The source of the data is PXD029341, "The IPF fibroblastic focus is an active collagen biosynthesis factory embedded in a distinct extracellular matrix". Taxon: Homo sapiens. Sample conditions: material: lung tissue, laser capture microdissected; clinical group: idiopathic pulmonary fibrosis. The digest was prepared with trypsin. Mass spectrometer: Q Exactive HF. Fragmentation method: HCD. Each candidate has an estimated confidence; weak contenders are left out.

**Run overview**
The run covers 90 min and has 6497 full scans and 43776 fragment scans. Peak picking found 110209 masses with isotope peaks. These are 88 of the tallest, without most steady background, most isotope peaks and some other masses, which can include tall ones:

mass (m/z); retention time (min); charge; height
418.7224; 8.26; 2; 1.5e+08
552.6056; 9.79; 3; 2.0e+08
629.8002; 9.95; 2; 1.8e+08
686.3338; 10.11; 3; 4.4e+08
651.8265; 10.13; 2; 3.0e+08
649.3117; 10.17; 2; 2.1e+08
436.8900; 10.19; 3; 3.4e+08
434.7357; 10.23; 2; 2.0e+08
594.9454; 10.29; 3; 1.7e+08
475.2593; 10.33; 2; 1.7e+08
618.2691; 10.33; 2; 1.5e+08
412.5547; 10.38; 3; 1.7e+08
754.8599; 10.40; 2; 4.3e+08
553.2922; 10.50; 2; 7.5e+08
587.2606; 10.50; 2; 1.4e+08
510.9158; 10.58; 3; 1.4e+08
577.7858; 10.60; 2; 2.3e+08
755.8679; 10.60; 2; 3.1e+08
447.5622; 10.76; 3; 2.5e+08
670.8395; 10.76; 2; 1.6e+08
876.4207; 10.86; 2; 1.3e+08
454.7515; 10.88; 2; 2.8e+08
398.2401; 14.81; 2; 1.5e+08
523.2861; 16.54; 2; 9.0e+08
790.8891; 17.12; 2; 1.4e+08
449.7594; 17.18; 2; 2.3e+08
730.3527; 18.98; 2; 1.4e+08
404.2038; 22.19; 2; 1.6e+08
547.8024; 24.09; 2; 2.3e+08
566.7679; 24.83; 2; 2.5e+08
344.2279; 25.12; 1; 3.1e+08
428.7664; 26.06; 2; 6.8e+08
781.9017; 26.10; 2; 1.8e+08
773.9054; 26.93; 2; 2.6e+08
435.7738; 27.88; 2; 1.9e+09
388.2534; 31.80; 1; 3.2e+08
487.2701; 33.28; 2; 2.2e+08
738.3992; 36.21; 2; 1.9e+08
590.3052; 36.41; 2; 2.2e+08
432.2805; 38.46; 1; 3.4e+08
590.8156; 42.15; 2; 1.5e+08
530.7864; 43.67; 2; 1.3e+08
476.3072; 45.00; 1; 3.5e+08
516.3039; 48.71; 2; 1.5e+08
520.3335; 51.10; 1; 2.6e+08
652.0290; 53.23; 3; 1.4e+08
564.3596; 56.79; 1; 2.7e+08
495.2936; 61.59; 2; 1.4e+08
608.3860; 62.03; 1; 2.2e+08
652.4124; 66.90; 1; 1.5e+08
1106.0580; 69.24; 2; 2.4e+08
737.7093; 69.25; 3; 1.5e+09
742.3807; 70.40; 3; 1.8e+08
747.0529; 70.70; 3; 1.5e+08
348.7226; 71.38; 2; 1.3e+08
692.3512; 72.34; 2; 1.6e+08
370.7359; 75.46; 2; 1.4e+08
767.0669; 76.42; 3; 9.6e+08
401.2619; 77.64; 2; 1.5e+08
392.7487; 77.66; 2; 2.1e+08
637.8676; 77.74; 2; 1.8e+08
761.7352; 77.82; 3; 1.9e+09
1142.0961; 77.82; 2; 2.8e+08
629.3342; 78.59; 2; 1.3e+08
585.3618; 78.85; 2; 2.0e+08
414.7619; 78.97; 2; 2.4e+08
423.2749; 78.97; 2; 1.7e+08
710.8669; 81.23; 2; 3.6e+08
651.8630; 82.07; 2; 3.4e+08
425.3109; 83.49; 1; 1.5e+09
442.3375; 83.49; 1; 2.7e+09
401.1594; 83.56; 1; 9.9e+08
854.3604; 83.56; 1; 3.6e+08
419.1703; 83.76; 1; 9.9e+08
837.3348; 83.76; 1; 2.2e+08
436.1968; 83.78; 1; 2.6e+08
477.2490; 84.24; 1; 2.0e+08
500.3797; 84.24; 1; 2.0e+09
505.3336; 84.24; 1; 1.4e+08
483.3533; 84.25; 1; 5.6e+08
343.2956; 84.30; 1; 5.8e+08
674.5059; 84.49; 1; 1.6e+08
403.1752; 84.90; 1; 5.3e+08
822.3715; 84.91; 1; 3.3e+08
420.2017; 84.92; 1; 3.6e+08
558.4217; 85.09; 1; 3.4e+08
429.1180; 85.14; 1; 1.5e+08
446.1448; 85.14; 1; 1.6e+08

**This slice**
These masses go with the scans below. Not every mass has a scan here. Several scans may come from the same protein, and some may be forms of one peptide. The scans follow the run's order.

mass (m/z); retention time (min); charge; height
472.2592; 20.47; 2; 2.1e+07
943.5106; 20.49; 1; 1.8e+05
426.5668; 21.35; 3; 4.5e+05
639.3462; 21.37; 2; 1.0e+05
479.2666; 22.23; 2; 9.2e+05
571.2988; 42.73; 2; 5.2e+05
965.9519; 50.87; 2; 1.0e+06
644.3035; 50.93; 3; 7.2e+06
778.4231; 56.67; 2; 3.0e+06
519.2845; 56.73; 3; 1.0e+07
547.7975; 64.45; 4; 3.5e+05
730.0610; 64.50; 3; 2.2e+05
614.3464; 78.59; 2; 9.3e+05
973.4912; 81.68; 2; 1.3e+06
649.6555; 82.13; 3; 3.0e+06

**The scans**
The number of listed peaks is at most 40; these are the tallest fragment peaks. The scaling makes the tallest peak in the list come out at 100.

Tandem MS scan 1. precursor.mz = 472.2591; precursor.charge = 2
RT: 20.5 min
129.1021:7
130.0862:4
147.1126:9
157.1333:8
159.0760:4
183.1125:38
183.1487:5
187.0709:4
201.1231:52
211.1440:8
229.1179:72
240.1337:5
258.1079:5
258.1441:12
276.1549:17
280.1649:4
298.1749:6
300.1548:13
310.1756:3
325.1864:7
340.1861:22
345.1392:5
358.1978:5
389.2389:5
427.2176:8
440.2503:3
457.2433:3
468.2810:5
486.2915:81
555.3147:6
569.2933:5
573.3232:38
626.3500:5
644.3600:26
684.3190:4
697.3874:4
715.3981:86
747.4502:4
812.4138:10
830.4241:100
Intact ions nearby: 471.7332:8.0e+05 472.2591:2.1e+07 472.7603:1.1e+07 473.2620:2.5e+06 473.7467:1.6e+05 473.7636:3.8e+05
Candidate sequences:
* IDAASPLEK 99%
Protein: All-trans-retinol dehydrogenase [NAD(+)] ADH1B (ADH1B, P00325) (or a close relative)
Labelled peaks:
  129.1021 y1-H2O
  130.0862 y1-NH3
  147.1126 y1
  159.0760 internal-AS
  183.1487 internal-PL-CO
  187.0709 internal-DA
  201.1231 a2
  211.1440 internal-PL
  229.1179 b2
  258.1079 internal-DAA
  258.1441 y2-H2O
  276.1549 y2
  280.1649 internal-SPL-H2O
  298.1749 internal-SPL
  300.1548 b3
  340.1861 internal-PLE
  345.1392 internal-DAAS
  389.2389 y3
  427.2176 internal-SPLE
  468.2810 y4-H2O
  486.2915 y4
  555.3147 y5-H2O
  573.3232 y5
  626.3500 y6-H2O
  644.3600 y6
  697.3874 y7-H2O
  715.3981 y7
  812.4138 y8-H2O
  830.4241 y8

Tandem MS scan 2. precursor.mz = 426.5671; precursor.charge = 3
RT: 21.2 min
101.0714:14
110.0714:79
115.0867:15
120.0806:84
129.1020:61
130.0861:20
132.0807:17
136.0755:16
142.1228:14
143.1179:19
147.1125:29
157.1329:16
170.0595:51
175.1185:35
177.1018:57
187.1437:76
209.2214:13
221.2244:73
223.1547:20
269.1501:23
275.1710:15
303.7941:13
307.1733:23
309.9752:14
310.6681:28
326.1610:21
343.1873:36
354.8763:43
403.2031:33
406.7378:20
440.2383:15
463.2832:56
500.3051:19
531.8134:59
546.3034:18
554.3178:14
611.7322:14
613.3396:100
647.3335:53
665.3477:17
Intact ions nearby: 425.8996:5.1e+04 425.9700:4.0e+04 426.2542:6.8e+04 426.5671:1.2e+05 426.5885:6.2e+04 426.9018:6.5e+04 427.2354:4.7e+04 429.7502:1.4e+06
Candidate sequences:
* WRPPQPINNR 99%
Protein: Carbonic anhydrase 3 (CA3, P07451)
Labelled peaks:
  101.0714 imm. Q
  175.1185 y1
  269.1501 b4²⁺
  307.1733 y5²⁺
  326.1610 b2-NH3
  343.1873 b2
  403.2031 y3
  440.2383 b3
  546.3034 y9²⁺
  613.3396 y5
  647.3335 b5-H2O
  665.3477 b5

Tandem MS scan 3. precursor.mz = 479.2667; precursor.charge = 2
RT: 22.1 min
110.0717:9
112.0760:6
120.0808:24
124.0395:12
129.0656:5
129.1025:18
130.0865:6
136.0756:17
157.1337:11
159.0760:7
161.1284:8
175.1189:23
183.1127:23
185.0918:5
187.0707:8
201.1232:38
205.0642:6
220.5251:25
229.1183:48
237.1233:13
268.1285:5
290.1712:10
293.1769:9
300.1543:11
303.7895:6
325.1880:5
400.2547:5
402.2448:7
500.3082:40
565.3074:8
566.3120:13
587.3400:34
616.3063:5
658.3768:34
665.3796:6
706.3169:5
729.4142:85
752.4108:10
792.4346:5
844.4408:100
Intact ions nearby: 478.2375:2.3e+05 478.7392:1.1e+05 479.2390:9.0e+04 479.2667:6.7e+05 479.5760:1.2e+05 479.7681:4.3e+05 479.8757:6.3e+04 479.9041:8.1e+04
Against scan 1, this peptide measures about 14.02 Da heavier. The peaks in common include that scan's b2 and b3. Moved by the same mass: scan 1's y2 to 290.1712, y4 to 500.3082, y5 to 587.3400, y6 to 658.3768, y7 to 729.4142.
Candidate sequences:
* IDAASPLE(+14.02)K 85%
Protein: All-trans-retinol dehydrogenase [NAD(+)] ADH1B (ADH1B, P00325) (or a close relative)
Labelled peaks:
  129.1025 y1-H2O
  130.0865 y1-NH3
  159.0760 internal-AS
  185.0918 internal-SP
  187.0707 internal-DA
  201.1232 a2
  229.1183 b2
  290.1712 y2
  300.1543 b3
  500.3082 y4
  587.3400 y5
  658.3768 y6
  729.4142 y7
  844.4408 y8

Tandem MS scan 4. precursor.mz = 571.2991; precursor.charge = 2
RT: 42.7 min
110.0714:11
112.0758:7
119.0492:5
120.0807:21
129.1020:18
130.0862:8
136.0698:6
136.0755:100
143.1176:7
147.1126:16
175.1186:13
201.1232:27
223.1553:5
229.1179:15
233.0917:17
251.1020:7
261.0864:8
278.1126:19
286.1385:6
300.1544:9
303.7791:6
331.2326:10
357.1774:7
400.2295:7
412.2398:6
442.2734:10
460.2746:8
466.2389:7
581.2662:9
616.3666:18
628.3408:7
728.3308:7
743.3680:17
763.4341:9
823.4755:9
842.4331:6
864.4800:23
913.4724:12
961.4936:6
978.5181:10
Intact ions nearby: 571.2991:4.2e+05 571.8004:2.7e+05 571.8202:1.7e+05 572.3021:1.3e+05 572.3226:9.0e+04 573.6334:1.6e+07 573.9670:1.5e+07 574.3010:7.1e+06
Candidate sequences:
* YNTFK(+27.99)EALK 90%
Protein: Carbonic anhydrase 3 (CA3, P07451)
Labelled peaks:
  120.0807 imm. F
  129.1020 y1-H2O
  130.0862 y1-NH3
  136.0755 imm. Y
  147.1126 y1
  261.0864 b2-NH3
  278.1126 b2
  286.1385 internal-K(+27.99)E
  331.2326 y3
  357.1774 internal-K(+27.99)EA
  460.2746 y4
  616.3666 y5
  763.4341 y6
  864.4800 y7
  961.4936 y8-NH3
  978.5181 y8

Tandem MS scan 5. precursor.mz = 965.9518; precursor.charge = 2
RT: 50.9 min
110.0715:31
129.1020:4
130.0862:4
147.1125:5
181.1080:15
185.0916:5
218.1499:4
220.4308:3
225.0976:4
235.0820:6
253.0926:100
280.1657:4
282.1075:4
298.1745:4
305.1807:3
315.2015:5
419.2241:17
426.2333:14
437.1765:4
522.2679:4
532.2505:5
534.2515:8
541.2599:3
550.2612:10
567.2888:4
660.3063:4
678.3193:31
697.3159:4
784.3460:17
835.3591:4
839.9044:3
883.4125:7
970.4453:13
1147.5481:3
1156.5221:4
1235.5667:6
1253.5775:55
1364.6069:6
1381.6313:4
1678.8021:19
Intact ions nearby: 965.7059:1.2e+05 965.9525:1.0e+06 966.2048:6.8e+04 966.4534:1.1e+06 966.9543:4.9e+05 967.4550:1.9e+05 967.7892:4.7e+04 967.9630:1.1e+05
Candidate sequences:
* HDPSLQPWSVSYDGGSAK 99%
Protein: Carbonic anhydrase 3 (CA3, P07451)
Labelled peaks:
  110.0715 imm. H
  129.1020 y1-H2O
  130.0862 y1-NH3
  147.1125 y1
  185.0916 internal-PS
  218.1499 y2
  225.0976 a2
  235.0820 b2-H2O
  253.0926 b2
  280.1657 internal-PSL-H2O
  298.1745 internal-PSL
  305.1807 y3
  419.2241 y5
  426.2333 internal-PSLQ
  437.1765 b4
  522.2679 a5
  532.2505 b5-H2O
  534.2515 y6
  550.2612 b5
  660.3063 b6-H2O
  678.3193 b6
  697.3159 y7
  784.3460 y8
  839.9044 y16²⁺
  883.4125 y9
  970.4453 y10
  1147.5481 b10
  1156.5221 y11
  1235.5667 y12-H2O
  1253.5775 y12
  1364.6069 y13-NH3
  1381.6313 y13
  1678.8021 y16

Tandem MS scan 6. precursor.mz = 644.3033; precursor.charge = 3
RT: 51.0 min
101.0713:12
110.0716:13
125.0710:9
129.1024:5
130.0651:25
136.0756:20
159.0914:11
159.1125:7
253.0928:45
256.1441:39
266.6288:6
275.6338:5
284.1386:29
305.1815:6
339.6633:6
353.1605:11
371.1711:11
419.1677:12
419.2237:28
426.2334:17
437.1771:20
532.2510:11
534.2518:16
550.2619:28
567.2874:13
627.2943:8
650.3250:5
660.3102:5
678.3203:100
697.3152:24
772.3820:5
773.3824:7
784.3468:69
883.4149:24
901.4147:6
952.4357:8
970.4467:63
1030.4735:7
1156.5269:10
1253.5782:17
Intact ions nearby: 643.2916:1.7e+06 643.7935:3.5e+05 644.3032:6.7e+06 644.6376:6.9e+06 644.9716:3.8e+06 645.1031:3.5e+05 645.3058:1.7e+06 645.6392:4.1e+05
The same neutral mass as scan 5, in a different charge state and at about the same time. Shared peaks include that scan's y5, y6, y7, y8, y9, y10, y11 and y12.
Candidate sequences:
* HDPSLQPWSVSYDGGSAK 99%
Protein: Carbonic anhydrase 3 (CA3, P07451)
Labelled peaks:
  101.0713 imm. Q
  110.0716 imm. H
  129.1024 y1-H2O
  136.0756 imm. Y
  159.0914 imm. W
  253.0928 b2
  256.1441 internal-PW-CO
  266.6288 b5-H2O²⁺
  275.6338 b5²⁺
  284.1386 internal-PW
  305.1815 y3
  339.6633 b6²⁺
  353.1605 internal-PWS-H2O
  371.1711 internal-PWS
  419.1677 b4-H2O
  419.2237 y5
  426.2334 internal-PSLQ
  437.1771 b4
  532.2510 b5-H2O
  534.2518 y6
  550.2619 b5
  627.2943 y12²⁺
  650.3250 a6
  660.3102 b6-H2O
  678.3203 b6
  697.3152 y7
  784.3468 y8
  883.4149 y9
  952.4357 y10-H2O
  970.4467 y10
  1030.4735 b9-H2O
  1156.5269 y11
  1253.5782 y12

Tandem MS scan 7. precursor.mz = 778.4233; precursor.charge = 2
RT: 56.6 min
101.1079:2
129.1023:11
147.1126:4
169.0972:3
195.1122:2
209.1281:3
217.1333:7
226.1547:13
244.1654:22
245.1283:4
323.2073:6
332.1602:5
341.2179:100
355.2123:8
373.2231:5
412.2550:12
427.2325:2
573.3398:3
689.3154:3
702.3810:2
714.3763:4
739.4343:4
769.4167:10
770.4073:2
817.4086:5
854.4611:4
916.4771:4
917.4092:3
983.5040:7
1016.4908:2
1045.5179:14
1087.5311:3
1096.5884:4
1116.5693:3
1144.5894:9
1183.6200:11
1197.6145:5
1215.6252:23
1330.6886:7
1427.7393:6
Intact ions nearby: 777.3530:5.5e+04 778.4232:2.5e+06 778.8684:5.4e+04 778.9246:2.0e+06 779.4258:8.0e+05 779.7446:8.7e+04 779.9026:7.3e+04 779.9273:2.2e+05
Candidate sequences:
* KPFSIEDVEVAPPK 99%
Protein: All-trans-retinol dehydrogenase [NAD(+)] ADH1B (ADH1B, P00325)
Labelled peaks:
  101.1079 a1
  129.1023 y1-H2O
  147.1126 y1
  169.0972 internal-AP
  195.1122 internal-PP
  209.1281 b2-NH3
  217.1333 internal-PF-CO
  226.1547 b2
  244.1654 y2
  245.1283 internal-PF
  323.2073 y3-H2O
  332.1602 internal-PFS
  341.2179 y3
  355.2123 b3-H2O
  373.2231 b3
  412.2550 y4
  573.3398 b5
  689.3154 internal-PFSIED
  702.3810 b6
  714.3763 y13²⁺
  739.4343 y7
  769.4167 precursor-H2O²⁺
  817.4086 b7
  854.4611 y8
  916.4771 b8
  983.5040 y9
  1045.5179 b9
  1096.5884 y10
  1144.5894 b10
  1183.6200 y11
  1197.6145 b11-H2O
  1215.6252 b11
  1330.6886 y12
  1427.7393 y13

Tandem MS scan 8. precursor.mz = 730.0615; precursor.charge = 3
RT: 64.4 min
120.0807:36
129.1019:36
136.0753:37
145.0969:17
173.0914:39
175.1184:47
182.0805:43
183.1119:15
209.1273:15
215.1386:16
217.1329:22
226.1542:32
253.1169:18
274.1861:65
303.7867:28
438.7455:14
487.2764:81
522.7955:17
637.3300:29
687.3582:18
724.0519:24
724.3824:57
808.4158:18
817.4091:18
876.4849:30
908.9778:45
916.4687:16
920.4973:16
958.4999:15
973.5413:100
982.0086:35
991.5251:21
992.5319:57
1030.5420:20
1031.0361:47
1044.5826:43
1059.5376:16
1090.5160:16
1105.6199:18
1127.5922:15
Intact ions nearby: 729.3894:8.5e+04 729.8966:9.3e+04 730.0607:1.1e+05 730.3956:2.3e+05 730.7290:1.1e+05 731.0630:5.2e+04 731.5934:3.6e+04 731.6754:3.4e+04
Relative to scan 7, the neutral mass is about 632.33 Da heavier. Recurring here: scan 7's b2, b7 and b8. Moved by the same mass, divided by the ion's charge: scan 7's y2 to 876.4849 (y7 here), y3 to 973.5413 (y8 here), y4 to 1044.5826 (y9 here), y13²⁺ to 1030.5420 (y18²⁺ here).
Candidate sequences:
* KPFSIEDVEVAPPK(+14.02)AYEVR 85%
Protein: All-trans-retinol dehydrogenase [NAD(+)] ADH1B (ADH1B, P00325)
Labelled peaks:
  120.0807 imm. F
  136.0753 imm. Y
  175.1184 y1
  209.1273 b2-NH3
  226.1542 b2
  274.1861 y2
  438.7455 y7²⁺
  487.2764 y8²⁺
  522.7955 y9²⁺
  637.3300 y5
  687.3582 y18³⁺
  724.0519 precursor-H2O³⁺
  724.3824 precursor-NH3³⁺
  808.4158 y14²⁺
  817.4091 b7
  876.4849 y7
  916.4687 b8
  973.5413 y8
  982.0086 y17²⁺
  1030.5420 y18²⁺
  1031.0361 y18²⁺ iso1
  1044.5826 y9

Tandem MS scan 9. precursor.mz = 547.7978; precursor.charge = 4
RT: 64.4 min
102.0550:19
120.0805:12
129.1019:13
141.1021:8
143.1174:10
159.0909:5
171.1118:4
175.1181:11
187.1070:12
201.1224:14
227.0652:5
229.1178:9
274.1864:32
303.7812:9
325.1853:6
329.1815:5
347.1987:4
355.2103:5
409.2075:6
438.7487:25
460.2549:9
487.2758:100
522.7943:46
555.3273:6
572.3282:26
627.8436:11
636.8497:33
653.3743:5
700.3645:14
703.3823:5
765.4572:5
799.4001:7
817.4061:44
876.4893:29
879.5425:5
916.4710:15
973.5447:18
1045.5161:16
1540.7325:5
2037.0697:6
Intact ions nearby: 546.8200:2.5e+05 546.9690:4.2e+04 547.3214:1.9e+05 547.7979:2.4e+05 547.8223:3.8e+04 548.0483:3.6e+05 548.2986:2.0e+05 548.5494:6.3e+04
Same neutral mass as scan 8, at another charge and at about the same time. Recurring here: scan 8's b8, y1, y2, y7, y7²⁺, y8, y8²⁺ and y9²⁺.
Candidate sequences:
* KPFSIEDVEVAPPK(+14.02)AYEVR 70%
* KPFSIEDVEVAPPKAYE(+14.02)VR 15%
Positional isomers that this scan does not fully resolve.
Protein: All-trans-retinol dehydrogenase [NAD(+)] ADH1B (ADH1B, P00325)
Labelled peaks, assuming the first:
  102.0550 imm. E
  120.0805 imm. F
  143.1174 internal-VA-CO
  171.1118 internal-VA
  175.1181 y1
  201.1224 internal-SI
  229.1178 internal-VE
  274.1864 y2
  325.1853 y8³⁺
  355.2103 b3-H2O
  409.2075 b7²⁺
  438.7487 y7²⁺
  460.2549 b4
  487.2758 y8²⁺
  522.7943 y9²⁺
  555.3273 b5-H2O
  572.3282 y10²⁺
  627.8436 y11-H2O²⁺
  636.8497 y11²⁺
  700.3645 internal-PPK(+14.02)AYE
  799.4001 b7-H2O
  817.4061 b7
  876.4893 y7
  916.4710 b8
  973.5447 y8
  1045.5161 b9

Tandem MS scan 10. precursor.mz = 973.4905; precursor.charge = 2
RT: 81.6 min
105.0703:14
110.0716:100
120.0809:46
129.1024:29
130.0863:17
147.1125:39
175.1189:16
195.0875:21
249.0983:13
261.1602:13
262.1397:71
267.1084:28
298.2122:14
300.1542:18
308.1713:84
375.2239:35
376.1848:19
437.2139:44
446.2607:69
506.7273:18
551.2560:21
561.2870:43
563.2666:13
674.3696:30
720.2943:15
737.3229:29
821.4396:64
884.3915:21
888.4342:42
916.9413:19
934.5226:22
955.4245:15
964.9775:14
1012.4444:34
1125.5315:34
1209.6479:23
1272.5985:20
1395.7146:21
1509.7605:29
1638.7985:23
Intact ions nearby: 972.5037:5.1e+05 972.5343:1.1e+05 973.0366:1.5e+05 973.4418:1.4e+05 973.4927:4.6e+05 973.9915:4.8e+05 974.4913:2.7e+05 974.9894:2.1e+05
Candidate sequences:
* IGHENGEFQIFLDALDK 99%
Protein: Carbonic anhydrase 3 (CA3, P07451)
Labelled peaks:
  110.0716 imm. H
  120.0809 imm. F
  129.1024 y1-H2O
  130.0863 y1-NH3
  147.1125 y1
  195.0875 internal-GH
  249.0983 internal-HE-H2O
  261.1602 internal-IF
  262.1397 y2
  267.1084 internal-HE
  300.1542 internal-LDA
  308.1713 b3
  375.2239 y3
  376.1848 internal-FLD
  437.2139 b4
  446.2607 y4
  506.7273 b9²⁺
  551.2560 b5
  561.2870 y5
  563.2666 b10²⁺
  674.3696 y6
  720.2943 b7-NH3
  737.3229 b7
  821.4396 y7
  884.3915 b8
  888.4342 y15²⁺
  916.9413 y16²⁺
  934.5226 y8
  964.9775 precursor-NH3²⁺
  1012.4444 b9
  1125.5315 b10
  1209.6479 y10
  1272.5985 b11
  1395.7146 y12
  1509.7605 y13
  1638.7985 y14

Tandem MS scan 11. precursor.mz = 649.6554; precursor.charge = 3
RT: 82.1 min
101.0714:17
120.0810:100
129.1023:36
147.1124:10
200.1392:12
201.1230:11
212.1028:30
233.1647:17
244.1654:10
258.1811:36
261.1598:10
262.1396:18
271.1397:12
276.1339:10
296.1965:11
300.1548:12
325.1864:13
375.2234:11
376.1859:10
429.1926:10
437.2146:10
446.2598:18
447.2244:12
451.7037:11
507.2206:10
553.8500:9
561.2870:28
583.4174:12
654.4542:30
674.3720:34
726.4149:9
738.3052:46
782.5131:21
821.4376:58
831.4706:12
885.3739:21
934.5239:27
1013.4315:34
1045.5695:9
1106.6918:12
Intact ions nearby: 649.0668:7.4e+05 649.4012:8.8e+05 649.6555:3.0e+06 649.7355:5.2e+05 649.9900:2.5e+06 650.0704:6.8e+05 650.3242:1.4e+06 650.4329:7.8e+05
Compared with scan 10, this peptide measures about 0.98 Da heavier. Recurring here: that scan's y1, y2, y3, y4, y5, y6, y7 and y8. Moved by the same mass, divided by the ion's charge: scan 10's b7 to 738.3052, b8 to 885.3739, b9 to 1013.4315, b9²⁺ to 507.2206.
Candidate sequences:
* IGHEN(+0.98)GEFQIFLDALDK 90%
Protein: Carbonic anhydrase 3 (CA3, P07451)
Labelled peaks:
  101.0714 imm. Q
  120.0810 imm. F
  129.1023 y1-H2O
  147.1124 y1
  233.1647 internal-IF-CO
  261.1598 internal-IF
  262.1396 y2
  276.1339 internal-FQ
  300.1548 internal-LDA
  375.2234 y3
  376.1859 internal-FLD
  437.2146 b4
  446.2598 y4
  447.2244 internal-FLDA
  507.2206 b9²⁺
  561.2870 y5
  674.3720 y6
  738.3052 b7
  821.4376 y7
  885.3739 b8
  934.5239 y8
  1013.4315 b9

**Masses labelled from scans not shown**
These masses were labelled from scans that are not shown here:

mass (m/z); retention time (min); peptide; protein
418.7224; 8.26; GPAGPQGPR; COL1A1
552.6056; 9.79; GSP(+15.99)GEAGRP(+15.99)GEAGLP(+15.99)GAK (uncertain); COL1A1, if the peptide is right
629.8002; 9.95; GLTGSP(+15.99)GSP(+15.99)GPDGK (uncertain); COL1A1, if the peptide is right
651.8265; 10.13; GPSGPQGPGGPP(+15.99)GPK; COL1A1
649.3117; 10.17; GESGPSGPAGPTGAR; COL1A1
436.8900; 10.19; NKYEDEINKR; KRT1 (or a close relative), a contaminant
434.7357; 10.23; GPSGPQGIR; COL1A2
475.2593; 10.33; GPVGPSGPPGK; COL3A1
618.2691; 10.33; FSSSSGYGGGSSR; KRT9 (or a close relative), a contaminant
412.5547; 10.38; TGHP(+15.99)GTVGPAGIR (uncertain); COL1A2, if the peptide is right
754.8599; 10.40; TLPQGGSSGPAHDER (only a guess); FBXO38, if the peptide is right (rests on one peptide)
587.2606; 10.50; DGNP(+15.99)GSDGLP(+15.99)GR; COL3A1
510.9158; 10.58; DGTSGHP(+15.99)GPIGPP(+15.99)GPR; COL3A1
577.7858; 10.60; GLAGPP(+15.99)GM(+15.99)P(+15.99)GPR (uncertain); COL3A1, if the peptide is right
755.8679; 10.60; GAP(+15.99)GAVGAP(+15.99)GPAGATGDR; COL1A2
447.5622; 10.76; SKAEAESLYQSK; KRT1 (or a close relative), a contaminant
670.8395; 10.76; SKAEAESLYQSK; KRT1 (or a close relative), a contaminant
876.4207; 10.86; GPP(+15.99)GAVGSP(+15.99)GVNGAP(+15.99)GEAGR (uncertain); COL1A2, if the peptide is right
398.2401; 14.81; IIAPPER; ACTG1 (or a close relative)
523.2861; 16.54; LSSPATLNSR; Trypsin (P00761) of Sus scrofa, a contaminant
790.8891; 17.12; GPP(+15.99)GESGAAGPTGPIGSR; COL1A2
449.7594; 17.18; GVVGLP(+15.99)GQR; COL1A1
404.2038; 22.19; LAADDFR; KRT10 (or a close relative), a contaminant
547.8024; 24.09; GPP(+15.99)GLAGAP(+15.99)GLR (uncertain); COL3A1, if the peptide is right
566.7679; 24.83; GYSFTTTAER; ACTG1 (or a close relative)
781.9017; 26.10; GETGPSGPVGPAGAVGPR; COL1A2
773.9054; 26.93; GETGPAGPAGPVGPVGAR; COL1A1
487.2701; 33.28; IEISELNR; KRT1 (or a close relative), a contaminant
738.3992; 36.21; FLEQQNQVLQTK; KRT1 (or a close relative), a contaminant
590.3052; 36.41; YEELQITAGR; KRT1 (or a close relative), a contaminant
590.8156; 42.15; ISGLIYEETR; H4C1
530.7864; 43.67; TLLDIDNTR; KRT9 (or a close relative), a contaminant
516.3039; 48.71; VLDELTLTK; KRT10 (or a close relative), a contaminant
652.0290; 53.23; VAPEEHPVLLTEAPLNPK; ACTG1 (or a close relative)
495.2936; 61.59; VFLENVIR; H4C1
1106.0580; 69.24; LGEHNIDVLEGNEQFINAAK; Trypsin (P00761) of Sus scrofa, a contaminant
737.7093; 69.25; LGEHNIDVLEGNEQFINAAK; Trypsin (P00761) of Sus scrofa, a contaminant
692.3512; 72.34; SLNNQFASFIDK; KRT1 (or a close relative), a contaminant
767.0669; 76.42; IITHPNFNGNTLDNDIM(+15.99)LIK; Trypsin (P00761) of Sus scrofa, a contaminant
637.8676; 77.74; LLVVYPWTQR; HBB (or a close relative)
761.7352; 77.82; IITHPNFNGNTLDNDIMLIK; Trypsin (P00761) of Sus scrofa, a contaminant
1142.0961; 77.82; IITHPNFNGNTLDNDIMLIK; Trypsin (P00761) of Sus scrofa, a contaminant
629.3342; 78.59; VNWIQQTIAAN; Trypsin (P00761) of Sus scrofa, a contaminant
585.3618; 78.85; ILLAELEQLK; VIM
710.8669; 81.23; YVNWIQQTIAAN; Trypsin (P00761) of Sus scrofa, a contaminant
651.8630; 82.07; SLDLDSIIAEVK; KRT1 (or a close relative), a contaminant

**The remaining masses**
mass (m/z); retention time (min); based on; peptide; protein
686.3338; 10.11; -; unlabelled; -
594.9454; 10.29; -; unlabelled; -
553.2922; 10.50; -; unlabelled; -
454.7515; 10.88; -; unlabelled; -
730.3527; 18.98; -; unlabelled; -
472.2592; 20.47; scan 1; IDAASPLEK; ADH1B (or a close relative)
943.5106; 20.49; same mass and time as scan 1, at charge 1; IDAASPLEK; ADH1B (or a close relative)
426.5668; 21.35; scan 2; WRPPQPINNR; CA3
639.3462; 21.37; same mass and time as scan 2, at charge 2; WRPPQPINNR; CA3
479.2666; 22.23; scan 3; IDAASPLE(+14.02)K; ADH1B (or a close relative)
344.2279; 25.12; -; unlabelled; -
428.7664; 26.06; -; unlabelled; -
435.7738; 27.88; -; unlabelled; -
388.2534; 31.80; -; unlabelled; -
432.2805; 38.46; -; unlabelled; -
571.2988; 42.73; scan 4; YNTFK(+27.99)EALK; CA3
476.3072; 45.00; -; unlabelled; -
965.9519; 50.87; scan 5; HDPSLQPWSVSYDGGSAK; CA3
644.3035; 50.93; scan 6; HDPSLQPWSVSYDGGSAK; CA3
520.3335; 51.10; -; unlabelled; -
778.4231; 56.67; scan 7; KPFSIEDVEVAPPK; ADH1B
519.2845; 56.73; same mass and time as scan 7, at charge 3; KPFSIEDVEVAPPK; ADH1B
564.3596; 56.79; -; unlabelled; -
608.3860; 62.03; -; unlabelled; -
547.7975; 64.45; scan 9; KPFSIEDVEVAPPK(+14.02)AYEVR (site uncertain); ADH1B
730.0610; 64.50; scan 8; KPFSIEDVEVAPPK(+14.02)AYEVR; ADH1B
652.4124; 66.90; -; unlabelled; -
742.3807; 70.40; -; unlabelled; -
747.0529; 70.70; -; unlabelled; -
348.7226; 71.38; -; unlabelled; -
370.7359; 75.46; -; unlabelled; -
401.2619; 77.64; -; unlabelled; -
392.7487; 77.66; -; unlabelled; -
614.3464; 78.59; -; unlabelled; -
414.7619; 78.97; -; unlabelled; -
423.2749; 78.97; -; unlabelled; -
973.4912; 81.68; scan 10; IGHENGEFQIFLDALDK; CA3
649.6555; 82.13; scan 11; IGHEN(+0.98)GEFQIFLDALDK; CA3
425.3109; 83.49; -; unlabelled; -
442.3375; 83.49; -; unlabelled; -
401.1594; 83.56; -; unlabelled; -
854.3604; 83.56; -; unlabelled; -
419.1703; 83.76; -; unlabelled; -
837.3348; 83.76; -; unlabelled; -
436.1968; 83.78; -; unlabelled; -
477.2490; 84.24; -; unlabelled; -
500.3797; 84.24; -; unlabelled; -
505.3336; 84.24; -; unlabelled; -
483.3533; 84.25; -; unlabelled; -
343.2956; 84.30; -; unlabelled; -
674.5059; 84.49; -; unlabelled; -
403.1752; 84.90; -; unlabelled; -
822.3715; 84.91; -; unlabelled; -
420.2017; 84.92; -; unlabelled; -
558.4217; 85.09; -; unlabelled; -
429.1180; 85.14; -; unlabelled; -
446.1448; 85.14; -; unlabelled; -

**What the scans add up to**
- Scans 1, 3, 7, 8 and 9: 3 peptides of All-trans-retinol dehydrogenase [NAD(+)] ADH1B (ADH1B, P00325). These scans cover residues 20-38 and 161-169 of its 375 residues. 1 of the peptides could also come from a close relative.
- Scans 2, 4, 5, 6, 10 and 11: 4 peptides of Carbonic anhydrase 3 (CA3, P07451). These scans cover residues 40-57, 127-135, 149-165 and 244-253 of its 260 residues.